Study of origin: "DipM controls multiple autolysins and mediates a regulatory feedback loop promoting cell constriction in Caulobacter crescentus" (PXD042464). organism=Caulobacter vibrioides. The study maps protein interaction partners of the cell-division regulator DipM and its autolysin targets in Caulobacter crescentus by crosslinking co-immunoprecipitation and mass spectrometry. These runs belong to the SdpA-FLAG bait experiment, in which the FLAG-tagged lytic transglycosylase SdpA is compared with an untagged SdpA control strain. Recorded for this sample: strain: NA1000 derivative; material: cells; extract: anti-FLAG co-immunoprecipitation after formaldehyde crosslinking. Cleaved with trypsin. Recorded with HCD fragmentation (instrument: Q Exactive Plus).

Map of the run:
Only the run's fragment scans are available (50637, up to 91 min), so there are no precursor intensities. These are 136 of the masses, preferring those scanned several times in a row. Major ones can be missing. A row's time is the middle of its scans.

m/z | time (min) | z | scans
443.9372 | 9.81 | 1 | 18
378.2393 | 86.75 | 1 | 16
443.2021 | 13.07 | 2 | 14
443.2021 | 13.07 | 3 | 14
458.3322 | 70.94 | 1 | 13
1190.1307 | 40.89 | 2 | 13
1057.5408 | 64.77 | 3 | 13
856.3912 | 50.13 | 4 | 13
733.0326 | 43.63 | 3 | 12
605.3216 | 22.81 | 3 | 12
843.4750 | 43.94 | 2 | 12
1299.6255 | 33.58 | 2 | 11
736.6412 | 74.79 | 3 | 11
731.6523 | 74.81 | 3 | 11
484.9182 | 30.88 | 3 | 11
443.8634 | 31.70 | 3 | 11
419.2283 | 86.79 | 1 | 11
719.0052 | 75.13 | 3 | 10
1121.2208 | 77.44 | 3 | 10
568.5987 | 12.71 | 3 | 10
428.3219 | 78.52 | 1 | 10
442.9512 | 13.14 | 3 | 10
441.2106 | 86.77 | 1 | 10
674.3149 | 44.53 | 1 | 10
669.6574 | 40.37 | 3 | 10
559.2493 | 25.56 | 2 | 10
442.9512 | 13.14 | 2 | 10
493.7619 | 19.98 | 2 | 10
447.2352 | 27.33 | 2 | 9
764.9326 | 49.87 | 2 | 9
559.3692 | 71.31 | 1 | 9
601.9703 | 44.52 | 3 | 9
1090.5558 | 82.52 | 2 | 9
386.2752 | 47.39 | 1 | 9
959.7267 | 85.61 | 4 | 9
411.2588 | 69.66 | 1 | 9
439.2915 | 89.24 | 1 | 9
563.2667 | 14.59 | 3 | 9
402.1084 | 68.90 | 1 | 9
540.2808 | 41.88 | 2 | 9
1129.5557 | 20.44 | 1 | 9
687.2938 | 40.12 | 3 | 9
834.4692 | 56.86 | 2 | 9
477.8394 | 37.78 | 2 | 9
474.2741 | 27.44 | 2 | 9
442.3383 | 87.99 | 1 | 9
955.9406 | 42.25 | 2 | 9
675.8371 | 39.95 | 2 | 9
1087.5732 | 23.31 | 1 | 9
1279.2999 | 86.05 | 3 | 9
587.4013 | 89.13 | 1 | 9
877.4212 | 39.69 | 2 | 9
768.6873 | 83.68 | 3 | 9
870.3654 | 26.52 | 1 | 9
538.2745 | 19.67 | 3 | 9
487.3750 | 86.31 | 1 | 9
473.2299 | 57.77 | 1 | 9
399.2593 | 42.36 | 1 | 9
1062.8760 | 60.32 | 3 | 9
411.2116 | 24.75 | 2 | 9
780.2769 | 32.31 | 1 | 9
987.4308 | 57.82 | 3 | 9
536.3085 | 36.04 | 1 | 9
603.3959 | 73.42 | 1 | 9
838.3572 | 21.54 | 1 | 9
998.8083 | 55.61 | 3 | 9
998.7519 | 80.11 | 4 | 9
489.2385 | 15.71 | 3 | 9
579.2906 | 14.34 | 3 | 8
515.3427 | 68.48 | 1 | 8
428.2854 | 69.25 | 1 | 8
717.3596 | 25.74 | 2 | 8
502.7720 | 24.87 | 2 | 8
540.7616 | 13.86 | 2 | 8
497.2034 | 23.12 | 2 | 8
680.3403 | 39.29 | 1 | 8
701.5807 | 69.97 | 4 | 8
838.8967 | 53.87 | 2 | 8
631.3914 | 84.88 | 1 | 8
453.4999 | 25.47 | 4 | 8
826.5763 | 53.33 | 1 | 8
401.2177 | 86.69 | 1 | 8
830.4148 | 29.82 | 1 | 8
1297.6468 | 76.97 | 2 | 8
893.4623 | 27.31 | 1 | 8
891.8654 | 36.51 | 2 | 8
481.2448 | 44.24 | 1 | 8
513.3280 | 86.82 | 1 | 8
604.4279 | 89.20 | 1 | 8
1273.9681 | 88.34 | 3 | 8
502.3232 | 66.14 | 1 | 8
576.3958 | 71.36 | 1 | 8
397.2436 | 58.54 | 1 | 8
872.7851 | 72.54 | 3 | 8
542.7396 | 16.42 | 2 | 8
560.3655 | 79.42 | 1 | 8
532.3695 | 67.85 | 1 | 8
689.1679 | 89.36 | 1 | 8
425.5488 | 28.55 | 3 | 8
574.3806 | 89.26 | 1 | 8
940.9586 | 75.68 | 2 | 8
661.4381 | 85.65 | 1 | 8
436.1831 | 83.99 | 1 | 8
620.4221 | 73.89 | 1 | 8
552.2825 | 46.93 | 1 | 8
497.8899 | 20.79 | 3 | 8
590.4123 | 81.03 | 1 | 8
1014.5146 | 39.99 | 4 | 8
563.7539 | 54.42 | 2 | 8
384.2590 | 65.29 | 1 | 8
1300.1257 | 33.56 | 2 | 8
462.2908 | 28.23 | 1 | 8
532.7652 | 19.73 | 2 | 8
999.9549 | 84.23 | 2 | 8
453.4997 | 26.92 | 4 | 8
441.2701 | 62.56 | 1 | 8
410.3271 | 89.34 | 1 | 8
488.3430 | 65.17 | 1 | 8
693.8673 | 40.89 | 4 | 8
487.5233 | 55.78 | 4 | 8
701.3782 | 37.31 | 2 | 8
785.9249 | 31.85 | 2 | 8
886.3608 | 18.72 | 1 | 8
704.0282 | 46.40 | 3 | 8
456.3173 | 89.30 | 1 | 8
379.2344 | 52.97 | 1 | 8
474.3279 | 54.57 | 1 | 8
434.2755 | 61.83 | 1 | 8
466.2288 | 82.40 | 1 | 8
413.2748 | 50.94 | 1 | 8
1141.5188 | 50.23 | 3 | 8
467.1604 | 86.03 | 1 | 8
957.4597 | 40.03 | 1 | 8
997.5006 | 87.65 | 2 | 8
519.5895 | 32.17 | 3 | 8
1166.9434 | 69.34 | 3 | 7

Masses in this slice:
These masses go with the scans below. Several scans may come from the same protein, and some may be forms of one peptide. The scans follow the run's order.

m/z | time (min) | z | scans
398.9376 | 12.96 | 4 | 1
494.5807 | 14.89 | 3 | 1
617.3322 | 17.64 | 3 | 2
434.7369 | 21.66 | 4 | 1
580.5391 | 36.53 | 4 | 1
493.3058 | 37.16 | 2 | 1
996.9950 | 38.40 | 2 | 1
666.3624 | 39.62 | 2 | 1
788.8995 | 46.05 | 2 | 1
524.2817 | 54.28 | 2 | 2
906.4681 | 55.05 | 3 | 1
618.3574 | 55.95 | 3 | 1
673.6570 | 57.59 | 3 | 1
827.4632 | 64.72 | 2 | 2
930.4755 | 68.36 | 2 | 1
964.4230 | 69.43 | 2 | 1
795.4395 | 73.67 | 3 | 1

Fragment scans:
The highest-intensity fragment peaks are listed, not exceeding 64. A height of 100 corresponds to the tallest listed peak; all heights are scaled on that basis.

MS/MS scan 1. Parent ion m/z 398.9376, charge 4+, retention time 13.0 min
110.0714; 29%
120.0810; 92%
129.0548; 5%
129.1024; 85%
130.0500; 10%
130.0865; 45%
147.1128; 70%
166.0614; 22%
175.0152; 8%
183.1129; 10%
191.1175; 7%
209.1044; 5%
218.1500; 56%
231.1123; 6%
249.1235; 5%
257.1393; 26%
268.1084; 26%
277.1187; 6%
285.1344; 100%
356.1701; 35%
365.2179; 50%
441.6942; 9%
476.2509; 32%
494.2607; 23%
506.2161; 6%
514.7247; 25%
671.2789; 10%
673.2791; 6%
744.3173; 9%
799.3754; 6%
Candidates, best first: {"FHAGEEKNDAEFAK": "very strong"}
Protein: Phosphoglycerate kinase (pgk, B8H4J9)
Assignments: y1 at 147.1128, y2 at 218.1500, y3 at 365.2179, y3(2+) at 183.1129, y4 at 494.2607, b2 at 285.1344, b3 at 356.1701, b6 at 671.2789, b7 at 799.3754, b9(2+) at 514.7247, y1-18 at 129.1024, y1-17 at 130.0865, y4-18 at 476.2509, b9-17(2+) at 506.2161, a2 at 257.1393, internal HA at 209.1044, internal EF-28 at 249.1235, internal EF at 277.1187, imm H at 110.0714, imm F at 120.0810

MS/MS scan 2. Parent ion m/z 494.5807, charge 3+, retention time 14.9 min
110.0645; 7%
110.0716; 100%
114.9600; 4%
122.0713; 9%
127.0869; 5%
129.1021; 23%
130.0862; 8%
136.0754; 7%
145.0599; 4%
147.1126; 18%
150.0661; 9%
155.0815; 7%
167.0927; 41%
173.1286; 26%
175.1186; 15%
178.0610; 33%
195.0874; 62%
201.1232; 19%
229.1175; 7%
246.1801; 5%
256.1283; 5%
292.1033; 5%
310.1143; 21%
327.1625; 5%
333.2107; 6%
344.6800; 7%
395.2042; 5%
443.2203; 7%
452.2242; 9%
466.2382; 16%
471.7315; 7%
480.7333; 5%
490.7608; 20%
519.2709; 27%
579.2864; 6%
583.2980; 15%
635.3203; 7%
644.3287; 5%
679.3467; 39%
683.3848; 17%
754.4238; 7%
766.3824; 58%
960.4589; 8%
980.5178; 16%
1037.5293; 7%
Candidates, best first: {"GHDLVGHSGGVAGYR": "very strong"}
Protein: Penicillin-binding protein (CCNA_01778, A0A0H3C880)
Assignments: y1 at 175.1186, y3 at 395.2042, y4 at 466.2382, y7 at 679.3467, y8 at 766.3824, y9(2+) at 452.2242, y10 at 960.4589, y10(2+) at 480.7333, y13(2+) at 644.3287, b2 at 195.0874, b3 at 310.1143, b6 at 579.2864, y9-18(2+) at 443.2203, y10-18(2+) at 471.7315, y13-18(2+) at 635.3203, b3-18 at 292.1033, a2 at 167.0927, internal SG at 145.0599, internal DL-28 at 201.1232, internal DL at 229.1175, imm H at 110.0716, imm Y at 136.0754

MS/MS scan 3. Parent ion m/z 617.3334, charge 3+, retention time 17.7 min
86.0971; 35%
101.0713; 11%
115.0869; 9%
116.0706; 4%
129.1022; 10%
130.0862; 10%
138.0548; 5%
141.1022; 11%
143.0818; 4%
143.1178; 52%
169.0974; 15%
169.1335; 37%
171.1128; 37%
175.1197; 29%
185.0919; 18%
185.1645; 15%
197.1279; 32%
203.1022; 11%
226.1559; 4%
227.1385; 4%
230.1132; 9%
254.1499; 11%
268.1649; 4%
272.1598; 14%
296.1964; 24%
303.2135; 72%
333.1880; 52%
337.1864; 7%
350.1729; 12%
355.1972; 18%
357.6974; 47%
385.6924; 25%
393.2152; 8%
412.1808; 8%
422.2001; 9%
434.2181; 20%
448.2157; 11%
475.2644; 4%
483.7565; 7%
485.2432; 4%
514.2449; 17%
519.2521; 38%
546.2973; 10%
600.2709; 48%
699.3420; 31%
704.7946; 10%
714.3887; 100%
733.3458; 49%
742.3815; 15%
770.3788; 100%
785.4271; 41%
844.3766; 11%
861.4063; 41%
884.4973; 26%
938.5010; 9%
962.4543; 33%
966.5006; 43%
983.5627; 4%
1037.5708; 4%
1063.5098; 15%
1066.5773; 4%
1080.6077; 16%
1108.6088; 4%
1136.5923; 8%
Candidates, best first: {"RAAGEDVAPVVAPAAGDKR": "very strong"}
Protein: Poly(3-hydroxyalkanoate) polymerase (CCNA_01444, A0A0H3C9D4)
Assignments: y1 at 175.1197, y2 at 303.2135, y4 at 475.2644, y5 at 546.2973, y7 at 714.3887, y7(2+) at 357.6974, y8 at 785.4271, y8(2+) at 393.2152, y9 at 884.4973, y10 at 983.5627, y11 at 1080.6077, b5 at 485.2432, b6 at 600.2709, b7 at 699.3420, b7(2+) at 350.1729, b8 at 770.3788, b8(2+) at 385.6924, b9(2+) at 434.2181, b10 at 966.5006, b10(2+) at 483.7565, b12 at 1136.5923, a8 at 742.3815, a10 at 938.5010, a12 at 1108.6088, internal AA-28 at 115.0869, internal AP-28 at 141.1022, internal AA at 143.0818, internal AP at 169.0974, internal PV-28 at 169.1335, internal PV at 197.1279, internal VAP at 268.1649, internal PVV at 296.1964, internal PAAGD at 412.1808
Probably mixed in: GLTTQDVADGTR, charge 2, m/z 617.31; its peaks: b2 at 171.1128, b3 at 272.1598, y3 at 333.1880, y4 at 448.2157, y5 at 519.2521, y7 at 733.3458, y8 at 861.4063, y9 at 962.4543

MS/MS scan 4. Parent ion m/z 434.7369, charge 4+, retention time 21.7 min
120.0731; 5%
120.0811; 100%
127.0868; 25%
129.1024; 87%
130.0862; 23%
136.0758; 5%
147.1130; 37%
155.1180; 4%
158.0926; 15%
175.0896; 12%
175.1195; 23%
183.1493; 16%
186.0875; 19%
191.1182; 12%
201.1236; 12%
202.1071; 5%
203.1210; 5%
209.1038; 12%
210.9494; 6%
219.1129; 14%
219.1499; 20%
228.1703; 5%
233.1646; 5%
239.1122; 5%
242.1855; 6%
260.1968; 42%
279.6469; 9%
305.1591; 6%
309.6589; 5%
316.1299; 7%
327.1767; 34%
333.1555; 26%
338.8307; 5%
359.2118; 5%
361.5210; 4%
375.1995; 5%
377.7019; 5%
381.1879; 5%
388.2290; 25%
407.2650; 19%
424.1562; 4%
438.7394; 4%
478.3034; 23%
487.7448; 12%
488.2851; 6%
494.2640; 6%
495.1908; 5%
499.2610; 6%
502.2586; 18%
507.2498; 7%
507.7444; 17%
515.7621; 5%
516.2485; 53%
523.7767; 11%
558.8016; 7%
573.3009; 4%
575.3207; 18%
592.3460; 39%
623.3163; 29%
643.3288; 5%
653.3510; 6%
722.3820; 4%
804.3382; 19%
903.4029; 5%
Candidates, best first: {"KVTAHAHGGDGINAFLK": "very strong"}
Protein: Imidazolonepropionase-related amidohydrolase (CCNA_00302, A0A0H3C5L3)
Assignments: y1 at 147.1130, y2 at 260.1968, y3 at 407.2650, y4 at 478.3034, y5 at 592.3460, b2 at 228.1703, b10(2+) at 487.7448, y1-18 at 129.1024, y1-17 at 130.0862, y2-18 at 242.1855, y5-17 at 575.3207, b11-18(2+) at 507.2498, b11-17(2+) at 507.7444, internal NAF at 333.1555, internal TAHA at 381.1879, imm F at 120.0811

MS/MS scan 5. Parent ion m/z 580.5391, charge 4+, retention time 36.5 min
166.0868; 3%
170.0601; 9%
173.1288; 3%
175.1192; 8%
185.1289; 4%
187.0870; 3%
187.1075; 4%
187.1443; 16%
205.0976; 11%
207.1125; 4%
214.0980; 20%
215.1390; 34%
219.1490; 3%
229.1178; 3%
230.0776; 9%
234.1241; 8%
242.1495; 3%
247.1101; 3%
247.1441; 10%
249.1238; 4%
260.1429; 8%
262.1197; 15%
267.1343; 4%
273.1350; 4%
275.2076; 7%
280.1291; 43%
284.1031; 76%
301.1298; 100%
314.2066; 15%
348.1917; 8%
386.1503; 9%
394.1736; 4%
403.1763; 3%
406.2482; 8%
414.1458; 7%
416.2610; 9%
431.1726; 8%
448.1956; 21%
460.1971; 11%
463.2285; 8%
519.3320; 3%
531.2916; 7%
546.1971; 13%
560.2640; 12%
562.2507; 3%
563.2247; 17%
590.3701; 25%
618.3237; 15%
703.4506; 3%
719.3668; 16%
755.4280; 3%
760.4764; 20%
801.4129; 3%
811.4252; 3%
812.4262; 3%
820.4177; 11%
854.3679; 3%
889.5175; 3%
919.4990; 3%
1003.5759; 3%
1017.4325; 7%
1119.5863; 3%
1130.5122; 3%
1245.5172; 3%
Candidates, best first: {"AGGDSIEHGTYLDNEGIALMKK": "strong"}
Protein: Imidazolonepropionase-related amidohydrolase (CCNA_00302, A0A0H3C5L3)
Assignments: y2 at 275.2076, y3 at 406.2482, y4 at 519.3320, y5 at 590.3701, y6 at 703.4506, y7 at 760.4764, y8 at 889.5175
Probably mixed in: LKDVLDAYTTSDLQR, charge 3, m/z 579.97; its peaks: y1 at 175.1192, y3 at 416.2610, y4 at 531.2916, y5 at 618.3237, y6 at 719.3668, b7 at 755.4280, y7 at 820.4177

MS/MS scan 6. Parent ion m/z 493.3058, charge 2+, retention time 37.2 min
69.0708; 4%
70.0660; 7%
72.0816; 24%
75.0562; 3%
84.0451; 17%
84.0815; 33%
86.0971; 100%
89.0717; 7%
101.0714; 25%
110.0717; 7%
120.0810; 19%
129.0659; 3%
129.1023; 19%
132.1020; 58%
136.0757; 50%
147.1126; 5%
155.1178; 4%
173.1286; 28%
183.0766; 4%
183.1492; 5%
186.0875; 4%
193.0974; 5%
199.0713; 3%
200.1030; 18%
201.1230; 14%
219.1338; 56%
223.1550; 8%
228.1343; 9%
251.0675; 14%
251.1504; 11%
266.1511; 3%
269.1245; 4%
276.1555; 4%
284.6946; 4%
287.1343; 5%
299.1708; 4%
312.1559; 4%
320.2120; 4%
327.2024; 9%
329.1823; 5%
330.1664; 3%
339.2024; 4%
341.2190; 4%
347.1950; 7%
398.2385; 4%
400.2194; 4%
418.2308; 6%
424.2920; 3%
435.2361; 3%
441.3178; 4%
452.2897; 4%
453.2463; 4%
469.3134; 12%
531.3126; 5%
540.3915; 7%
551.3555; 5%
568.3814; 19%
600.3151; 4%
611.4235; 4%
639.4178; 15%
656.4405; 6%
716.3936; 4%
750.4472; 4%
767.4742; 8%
Candidates, best first: {"KLNLVAQSI": "very strong"}
Protein: Large ribosomal subunit protein uL22 (rplV, Q9A8U8)
Assignments: y1 at 132.1020, y2 at 219.1338, y3 at 347.1950, y4 at 418.2308, b4 at 469.3134, b5 at 568.3814, b5(2+) at 284.6946, b6 at 639.4178, b6(2+) at 320.2120, b7 at 767.4742, y2-18 at 201.1230, y3-18 at 329.1823, y3-17 at 330.1664, y4-18 at 400.2194, b3-17 at 339.2024, b4-17 at 452.2897, b5-17 at 551.3555, b7-17 at 750.4472, a4 at 441.3178, a6 at 611.4235, internal AQ at 200.1030, internal LN at 228.1343, internal AQS-18 at 269.1245, internal AQS at 287.1343, internal VAQ at 299.1708, internal NLV at 327.2024, internal LNL at 341.2190, internal NLVA at 398.2385, imm V at 72.0816, imm Q-17 at 84.0451, imm K-17 at 84.0815, imm L/I at 86.0971, imm Q at 101.0714

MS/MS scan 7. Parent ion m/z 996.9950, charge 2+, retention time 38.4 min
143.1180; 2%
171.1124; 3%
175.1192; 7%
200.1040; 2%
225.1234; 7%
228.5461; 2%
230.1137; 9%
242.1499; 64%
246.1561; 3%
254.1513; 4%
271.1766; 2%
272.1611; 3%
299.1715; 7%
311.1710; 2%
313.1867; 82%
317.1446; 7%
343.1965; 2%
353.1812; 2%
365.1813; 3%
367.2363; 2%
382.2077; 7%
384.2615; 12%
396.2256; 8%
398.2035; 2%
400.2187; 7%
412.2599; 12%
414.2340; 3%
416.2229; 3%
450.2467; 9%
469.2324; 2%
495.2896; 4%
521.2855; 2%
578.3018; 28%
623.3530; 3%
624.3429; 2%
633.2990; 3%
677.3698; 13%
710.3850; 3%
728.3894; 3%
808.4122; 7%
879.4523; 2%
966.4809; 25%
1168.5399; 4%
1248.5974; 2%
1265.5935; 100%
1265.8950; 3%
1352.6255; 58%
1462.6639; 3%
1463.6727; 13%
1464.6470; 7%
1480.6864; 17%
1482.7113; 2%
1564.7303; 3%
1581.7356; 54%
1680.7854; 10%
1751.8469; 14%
Candidates, best first: {"LQAVTQSPSDSAMVGAGFAR": "very strong"}
Protein: Imidazolonepropionase-related amidohydrolase (CCNA_00302, A0A0H3C5L3)
Assignments: y1 at 175.1192, y2 at 246.1561, y4 at 450.2467, y5 at 521.2855, y6 at 578.3018, y7 at 677.3698, y8 at 808.4122, y9 at 879.4523, y10 at 966.4809, y12 at 1168.5399, y13 at 1265.5935, y13(2+) at 633.2990, y14 at 1352.6255, y15 at 1480.6864, y16 at 1581.7356, y17 at 1680.7854, y18 at 1751.8469, b2 at 242.1499, b3 at 313.1867, b4 at 412.2599, b7 at 728.3894, y15-18 at 1462.6639, y15-17 at 1463.6727, b2-17 at 225.1234, b5-18 at 495.2896, b6-18 at 623.3530, b6-17 at 624.3429, b7-18 at 710.3850, a4 at 384.2615, internal AV-28 at 143.1180, internal AV at 171.1124, internal QA at 200.1040, internal TQ at 230.1137, internal AVT-18 at 254.1513, internal AVT at 272.1611, internal QAV at 299.1715, internal TQS at 317.1446, internal QAVT at 400.2187

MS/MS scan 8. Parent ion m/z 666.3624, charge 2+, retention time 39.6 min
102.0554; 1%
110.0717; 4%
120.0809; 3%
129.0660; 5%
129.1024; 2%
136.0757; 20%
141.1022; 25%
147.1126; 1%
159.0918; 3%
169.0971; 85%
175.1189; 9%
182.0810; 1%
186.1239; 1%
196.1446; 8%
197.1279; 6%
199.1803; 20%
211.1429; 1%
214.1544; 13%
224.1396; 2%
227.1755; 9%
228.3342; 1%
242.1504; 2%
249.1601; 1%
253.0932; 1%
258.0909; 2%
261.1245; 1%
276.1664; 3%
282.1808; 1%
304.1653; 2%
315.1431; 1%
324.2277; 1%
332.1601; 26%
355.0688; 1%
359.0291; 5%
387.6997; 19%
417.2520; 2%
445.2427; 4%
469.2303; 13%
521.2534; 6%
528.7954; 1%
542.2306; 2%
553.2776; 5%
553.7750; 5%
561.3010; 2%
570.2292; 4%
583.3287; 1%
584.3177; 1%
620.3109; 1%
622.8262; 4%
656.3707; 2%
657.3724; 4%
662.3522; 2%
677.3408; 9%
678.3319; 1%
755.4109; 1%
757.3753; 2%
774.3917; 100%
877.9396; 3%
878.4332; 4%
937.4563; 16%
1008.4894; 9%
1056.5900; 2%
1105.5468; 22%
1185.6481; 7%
Candidates, best first: {"LLPAYPGVSMQR": "very strong"}
Protein: Phosphoglycerate kinase (pgk, B8H4J9)
Assignments: y1 at 175.1189, y4 at 521.2534, y6 at 677.3408, y7 at 774.3917, y7(2+) at 387.6997, y8 at 937.4563, y8(2+) at 469.2303, y9 at 1008.4894, y10 at 1105.5468, y10(2+) at 553.2776, b2 at 227.1755, b3 at 324.2277, a2 at 199.1803, internal PA-28 at 141.1022, internal PA at 169.0971, internal LP at 211.1429, internal YP at 261.1245, internal LPA at 282.1808, internal PAY at 332.1601, internal LPAY at 445.2427, imm Y at 136.0757, y10(2+) M+1 at 553.7750

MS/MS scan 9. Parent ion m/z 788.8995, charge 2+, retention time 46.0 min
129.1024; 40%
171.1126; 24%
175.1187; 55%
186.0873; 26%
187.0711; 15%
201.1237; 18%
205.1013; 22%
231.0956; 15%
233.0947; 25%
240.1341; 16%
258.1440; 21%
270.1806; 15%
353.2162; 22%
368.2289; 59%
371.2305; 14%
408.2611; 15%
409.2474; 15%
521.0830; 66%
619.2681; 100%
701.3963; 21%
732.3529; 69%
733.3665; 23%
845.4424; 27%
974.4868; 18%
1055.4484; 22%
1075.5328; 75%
Candidates, best first: {"LGVTMTEIIKDGDQG": "very strong"}
Protein: Flagellar motor switch protein FliN (fliN, Q03593)
Assignments: y6 at 619.2681, y9 at 974.4868, y10 at 1075.5328, b2 at 171.1126, b3 at 270.1806, b4 at 371.2305, b7 at 732.3529, b8 at 845.4424, y2-18 at 186.0873, y2-17 at 187.0711, b4-18 at 353.2162, internal VT at 201.1237, internal TM-28 at 205.1013, internal TE at 231.0956, internal TM at 233.0947, internal GVT-18 at 240.1341, internal GVT at 258.1440

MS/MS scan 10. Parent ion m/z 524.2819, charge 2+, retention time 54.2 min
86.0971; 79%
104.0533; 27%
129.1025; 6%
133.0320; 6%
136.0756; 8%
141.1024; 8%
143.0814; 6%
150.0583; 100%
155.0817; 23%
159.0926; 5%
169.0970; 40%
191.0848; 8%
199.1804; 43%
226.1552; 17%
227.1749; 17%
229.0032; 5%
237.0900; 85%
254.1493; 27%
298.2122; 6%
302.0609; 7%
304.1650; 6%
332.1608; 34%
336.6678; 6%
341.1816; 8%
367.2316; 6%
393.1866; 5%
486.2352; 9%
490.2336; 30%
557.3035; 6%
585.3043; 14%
Against scan 8, this peptide measures about 284.16 Da lighter. The peaks in common include that scan's b2. Moved by the same mass: that scan's y4 to 237.0900 (y2 here), y7 to 490.2336 (y5 here).
Candidates, best first: {"LLPAYPGVSM": "very strong"}
Protein: Phosphoglycerate kinase (pgk, B8H4J9)
Assignments: y1 at 150.0583, y2 at 237.0900, y5 at 490.2336, b2 at 227.1749, a2 at 199.1804, internal PA-28 at 141.1024, internal PG at 155.0817, internal PA at 169.0970, internal PGV at 254.1493, internal PAY at 332.1608, internal PGVS at 341.1816, internal PAYPG at 486.2352, internal PAYPGV at 585.3043, imm L/I at 86.0971, imm M at 104.0533, imm Y at 136.0756

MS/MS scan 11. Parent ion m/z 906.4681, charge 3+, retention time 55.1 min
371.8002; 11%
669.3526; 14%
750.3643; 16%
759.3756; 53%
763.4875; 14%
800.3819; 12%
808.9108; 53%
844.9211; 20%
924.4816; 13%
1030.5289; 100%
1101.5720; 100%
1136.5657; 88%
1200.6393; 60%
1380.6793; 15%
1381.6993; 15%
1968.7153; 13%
Candidates, best first: {"QADRPAALTPDPFHVAPALNEVMTR": "strong"}
Protein: Poly(3-hydroxyalkanoate) polymerase (CCNA_01444, A0A0H3C9D4)
Assignments: y9 at 1030.5289, y10 at 1101.5720, y11 at 1200.6393, y12(2+) at 669.3526, b9 at 924.4816, b11 at 1136.5657, b13 at 1380.6793, b14(2+) at 759.3756, b15(2+) at 808.9108, b14-18(2+) at 750.3643

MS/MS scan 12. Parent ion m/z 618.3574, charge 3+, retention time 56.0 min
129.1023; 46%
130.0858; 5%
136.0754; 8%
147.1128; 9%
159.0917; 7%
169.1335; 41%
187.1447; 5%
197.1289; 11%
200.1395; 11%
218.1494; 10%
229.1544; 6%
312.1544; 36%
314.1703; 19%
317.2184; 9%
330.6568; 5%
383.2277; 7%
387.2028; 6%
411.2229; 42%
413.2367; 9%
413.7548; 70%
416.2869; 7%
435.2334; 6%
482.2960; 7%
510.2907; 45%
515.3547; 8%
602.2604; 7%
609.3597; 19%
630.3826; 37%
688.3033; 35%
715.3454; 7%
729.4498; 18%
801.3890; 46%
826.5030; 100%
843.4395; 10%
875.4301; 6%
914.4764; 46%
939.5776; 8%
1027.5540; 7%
Candidates, best first: {"AKAAGC(+57.02)ELLLPVDVVVAK": "very strong"}
Protein: Phosphoglycerate kinase (pgk, B8H4J9)
Assignments: y1 at 147.1128, y2 at 218.1494, y3 at 317.2184, y4 at 416.2869, y5 at 515.3547, y6 at 630.3826, y7 at 729.4498, y8 at 826.5030, y8(2+) at 413.7548, y9 at 939.5776, b2 at 200.1395, b7 at 688.3033, b8 at 801.3890, b9 at 914.4764, b10 at 1027.5540, y1-18 at 129.1023, y1-17 at 130.0858, internal PV-28 at 169.1335, internal PV at 197.1289, internal PVD at 312.1544, internal VDV at 314.1703, internal PVDV at 411.2229, internal VDVV at 413.2367, internal PVDVV at 510.2907, internal PVDVVV at 609.3597

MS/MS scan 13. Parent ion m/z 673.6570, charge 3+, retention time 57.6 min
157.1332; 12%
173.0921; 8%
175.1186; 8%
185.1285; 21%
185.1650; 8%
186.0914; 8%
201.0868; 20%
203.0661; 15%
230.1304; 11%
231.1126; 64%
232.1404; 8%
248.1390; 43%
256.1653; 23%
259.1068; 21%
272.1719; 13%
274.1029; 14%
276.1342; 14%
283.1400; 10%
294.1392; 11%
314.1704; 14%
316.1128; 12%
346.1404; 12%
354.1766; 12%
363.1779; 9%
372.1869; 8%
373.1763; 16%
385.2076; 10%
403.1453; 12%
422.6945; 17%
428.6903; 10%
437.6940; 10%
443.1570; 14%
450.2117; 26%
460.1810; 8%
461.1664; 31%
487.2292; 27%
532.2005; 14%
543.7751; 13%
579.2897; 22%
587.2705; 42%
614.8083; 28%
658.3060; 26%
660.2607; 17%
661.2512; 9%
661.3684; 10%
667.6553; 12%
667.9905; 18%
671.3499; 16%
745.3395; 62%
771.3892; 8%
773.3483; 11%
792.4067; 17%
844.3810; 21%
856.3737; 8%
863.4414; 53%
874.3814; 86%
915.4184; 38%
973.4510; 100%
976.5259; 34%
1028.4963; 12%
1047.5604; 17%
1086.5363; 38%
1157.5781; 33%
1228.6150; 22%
Candidates, best first: {"QFSDAELAAIVESAHSMGR": "very strong"}
Protein: Imidazolonepropionase-related amidohydrolase (CCNA_00302, A0A0H3C5L3)
Assignments: y1 at 175.1186, y2 at 232.1404, y3 at 363.1779, y4 at 450.2117, y5 at 587.2705, y5(2+) at 294.1392, y6 at 658.3060, y7 at 745.3395, y7(2+) at 373.1763, y8 at 874.3814, y8(2+) at 437.6940, y9 at 973.4510, y9(2+) at 487.2292, y10 at 1086.5363, y10(2+) at 543.7751, y11 at 1157.5781, y11(2+) at 579.2897, y12 at 1228.6150, y12(2+) at 614.8083, y13(2+) at 671.3499, y15(2+) at 771.3892, b2 at 276.1342, y8-18 at 856.3737, y8-18(2+) at 428.6903, b2-17 at 259.1068, b3-17 at 346.1404, b4-18 at 460.1810, b4-17 at 461.1664, b5-17 at 532.2005, b6-18 at 660.2607, b6-17 at 661.2512, b7-18 at 773.3483, b8-18 at 844.3810, b9-18 at 915.4184, b10-18 at 1028.4963, a2 at 248.1390, parent-18(3+) at 667.6553, internal LA-28 at 157.1332, internal AE-28 at 173.0921, internal LA at 185.1285, internal AE at 201.0868, internal SD at 203.0661, internal LAA at 256.1653, internal SDA at 274.1029, internal AEL at 314.1704, internal DAE at 316.1128, internal AELA at 385.2076, internal SDAE at 403.1453, parent-18(3+) M+1 at 667.9905
Probably mixed in: AGATAIAMEFIPR, charge 2, m/z 674.35; its peaks: y2 at 272.1719, b5 at 372.1869, y5 at 661.3684, y6 at 792.4067, y7 at 863.4414, y8 at 976.5259, y9 at 1047.5604

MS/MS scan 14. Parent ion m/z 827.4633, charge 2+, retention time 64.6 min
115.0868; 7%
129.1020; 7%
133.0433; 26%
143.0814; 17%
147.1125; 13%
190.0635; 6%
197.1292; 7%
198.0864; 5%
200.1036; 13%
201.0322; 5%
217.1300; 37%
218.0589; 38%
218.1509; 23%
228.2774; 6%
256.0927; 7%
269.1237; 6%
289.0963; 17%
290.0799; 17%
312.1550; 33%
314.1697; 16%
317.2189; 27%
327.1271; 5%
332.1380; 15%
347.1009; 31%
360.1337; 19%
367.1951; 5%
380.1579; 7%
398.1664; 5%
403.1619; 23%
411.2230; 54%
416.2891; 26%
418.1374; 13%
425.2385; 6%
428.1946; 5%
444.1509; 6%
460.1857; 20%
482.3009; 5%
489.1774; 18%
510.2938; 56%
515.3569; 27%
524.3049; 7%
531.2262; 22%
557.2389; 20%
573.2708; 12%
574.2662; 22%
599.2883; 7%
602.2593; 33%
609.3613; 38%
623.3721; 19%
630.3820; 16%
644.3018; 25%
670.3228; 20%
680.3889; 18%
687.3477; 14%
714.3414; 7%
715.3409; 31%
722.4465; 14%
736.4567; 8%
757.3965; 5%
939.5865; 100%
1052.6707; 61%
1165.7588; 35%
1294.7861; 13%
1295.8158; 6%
Compared with scan 12, this peptide measures about 199.14 Da lighter. Shared peaks include scan 12's y1, y2, y3, y4, y5, y6 and y9. Shifted by that mass: scan 12's b7 to 489.1774 (b5 here), b8 to 602.2593 (b6 here), b9 to 715.3409 (b7 here).
Candidates, best first: {"AAGC(+57.02)ELLLPVDVVVAK": "very strong"}
Protein: Phosphoglycerate kinase (pgk, B8H4J9)
Assignments: y1 at 147.1125, y2 at 218.1509, y3 at 317.2189, y4 at 416.2891, y5 at 515.3569, y6 at 630.3820, y9 at 939.5865, y10 at 1052.6707, y11 at 1165.7588, y12 at 1294.7861, b2 at 143.0814, b3 at 200.1036, b4 at 360.1337, b5 at 489.1774, b6 at 602.2593, b7 at 715.3409, y1-18 at 129.1020, a2 at 115.0868, a4 at 332.1380, a6 at 574.2662, a7 at 687.3477, internal AGC(+57.02) at 289.0963, internal PVD at 312.1550, internal VDV at 314.1697, internal GC(+57.02)E at 347.1009, internal C(+57.02)EL at 403.1619, internal PVDV at 411.2230, internal AGC(+57.02)E at 418.1374, internal LPVD at 425.2385, internal GC(+57.02)EL at 460.1857, internal PVDVV at 510.2938, internal PVDVVV at 609.3613, imm C(cam) at 133.0433

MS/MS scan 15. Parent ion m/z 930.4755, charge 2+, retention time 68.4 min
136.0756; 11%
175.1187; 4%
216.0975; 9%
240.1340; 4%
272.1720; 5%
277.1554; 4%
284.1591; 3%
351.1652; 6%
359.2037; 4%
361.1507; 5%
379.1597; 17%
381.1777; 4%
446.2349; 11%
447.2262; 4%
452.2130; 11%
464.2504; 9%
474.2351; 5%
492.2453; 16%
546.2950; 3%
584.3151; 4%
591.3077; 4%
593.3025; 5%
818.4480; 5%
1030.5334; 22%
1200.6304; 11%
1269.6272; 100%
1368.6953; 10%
Candidates, best first: {"SGAYLVPTLMAGDFVYR": "strong"}
Protein: Imidazolonepropionase-related amidohydrolase (CCNA_00302, A0A0H3C5L3)
Assignments: y1 at 175.1187, y4 at 584.3151, y11 at 1269.6272, y12 at 1368.6953, b3 at 216.0975, b4 at 379.1597, b5 at 492.2453, b6 at 591.3077, b4-18 at 361.1507, b5-18 at 474.2351, a4 at 351.1652, a5 at 464.2504, internal YL at 277.1554, imm Y at 136.0756

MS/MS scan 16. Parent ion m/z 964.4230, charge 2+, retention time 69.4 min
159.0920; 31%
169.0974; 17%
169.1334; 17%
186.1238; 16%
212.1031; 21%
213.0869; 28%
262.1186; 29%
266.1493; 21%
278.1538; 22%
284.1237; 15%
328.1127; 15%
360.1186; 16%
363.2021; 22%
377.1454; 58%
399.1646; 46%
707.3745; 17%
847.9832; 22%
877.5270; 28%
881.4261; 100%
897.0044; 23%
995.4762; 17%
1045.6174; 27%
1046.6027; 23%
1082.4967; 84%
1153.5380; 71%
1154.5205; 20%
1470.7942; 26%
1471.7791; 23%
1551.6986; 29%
Candidates, best first: {"FNDPDWASNPMFDLMK": "strong"}
Protein: Poly(3-hydroxyalkanoate) polymerase (CCNA_01444, A0A0H3C9D4)
Assignments: y2 at 278.1538, y7 at 881.4261, y8 at 995.4762, y9 at 1082.4967, y10 at 1153.5380, y13 at 1551.6986, b2 at 262.1186, b3 at 377.1454, b3-17 at 360.1186, internal NP at 212.1031, internal DP at 213.0869, internal DPD at 328.1127, internal PDW at 399.1646, imm W at 159.0920

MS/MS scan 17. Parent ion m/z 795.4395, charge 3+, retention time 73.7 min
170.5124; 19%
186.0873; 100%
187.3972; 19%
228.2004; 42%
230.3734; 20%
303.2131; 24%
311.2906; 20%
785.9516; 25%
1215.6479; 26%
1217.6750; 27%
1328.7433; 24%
Candidates, best first: {"ANMSVAQLLQLGQGSILELDRK": "weak"}
Protein: Flagellar motor switch protein FliN (fliN, Q03593), if the peptide is right
Assignments: y2 at 303.2131, y11 at 1215.6479, y12 at 1328.7433, b2 at 186.0873

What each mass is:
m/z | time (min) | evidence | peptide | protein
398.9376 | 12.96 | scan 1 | FHAGEEKNDAEFAK | pgk
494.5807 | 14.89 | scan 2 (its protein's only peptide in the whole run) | GHDLVGHSGGVAGYR | Penicillin-binding protein (A0A0H3C880) (rests on one peptide)
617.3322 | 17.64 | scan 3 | RAAGEDVAPVVAPAAGDKR | Poly(3-hydroxyalkanoate) polymerase (A0A0H3C9D4)
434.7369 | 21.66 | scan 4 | KVTAHAHGGDGINAFLK | Imidazolonepropionase-related amidohydrolase (A0A0H3C5L3)
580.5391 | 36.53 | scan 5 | AGGDSIEHGTYLDNEGIALMKK | Imidazolonepropionase-related amidohydrolase (A0A0H3C5L3)
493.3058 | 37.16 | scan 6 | KLNLVAQSI | rplV
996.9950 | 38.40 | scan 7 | LQAVTQSPSDSAMVGAGFAR | Imidazolonepropionase-related amidohydrolase (A0A0H3C5L3)
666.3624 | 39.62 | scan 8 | LLPAYPGVSMQR | pgk
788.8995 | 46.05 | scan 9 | LGVTMTEIIKDGDQG | fliN
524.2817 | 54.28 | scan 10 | LLPAYPGVSM | pgk
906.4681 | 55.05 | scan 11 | QADRPAALTPDPFHVAPALNEVMTR | Poly(3-hydroxyalkanoate) polymerase (A0A0H3C9D4)
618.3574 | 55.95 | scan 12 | AKAAGC(+57.02)ELLLPVDVVVAK | pgk
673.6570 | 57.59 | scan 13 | QFSDAELAAIVESAHSMGR | Imidazolonepropionase-related amidohydrolase (A0A0H3C5L3)
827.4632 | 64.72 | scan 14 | AAGC(+57.02)ELLLPVDVVVAK | pgk
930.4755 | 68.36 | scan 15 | SGAYLVPTLMAGDFVYR | Imidazolonepropionase-related amidohydrolase (A0A0H3C5L3)
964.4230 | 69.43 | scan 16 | FNDPDWASNPMFDLMK | Poly(3-hydroxyalkanoate) polymerase (A0A0H3C9D4)
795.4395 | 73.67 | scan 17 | ANMSVAQLLQLGQGSILELDRK (uncertain) | fliN, if the peptide is right

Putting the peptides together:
- Scans 1, 8, 10, 12 and 14: 5 peptides of Phosphoglycerate kinase (pgk, B8H4J9). These scans cover residues 119-132, 162-173 and 253-270 of its 396 residues.
- Scans 3, 11 and 16: 3 peptides of Poly(3-hydroxyalkanoate) polymerase (CCNA_01444, A0A0H3C9D4). These scans cover residues 112-136 and 165-199 of its 672 residues.
- Scans 4, 5, 7, 13 and 15: 5 peptides of Imidazolonepropionase-related amidohydrolase (CCNA_00302, A0A0H3C5L3). These scans cover residues 100-119 and 229-303 of its 429 residues.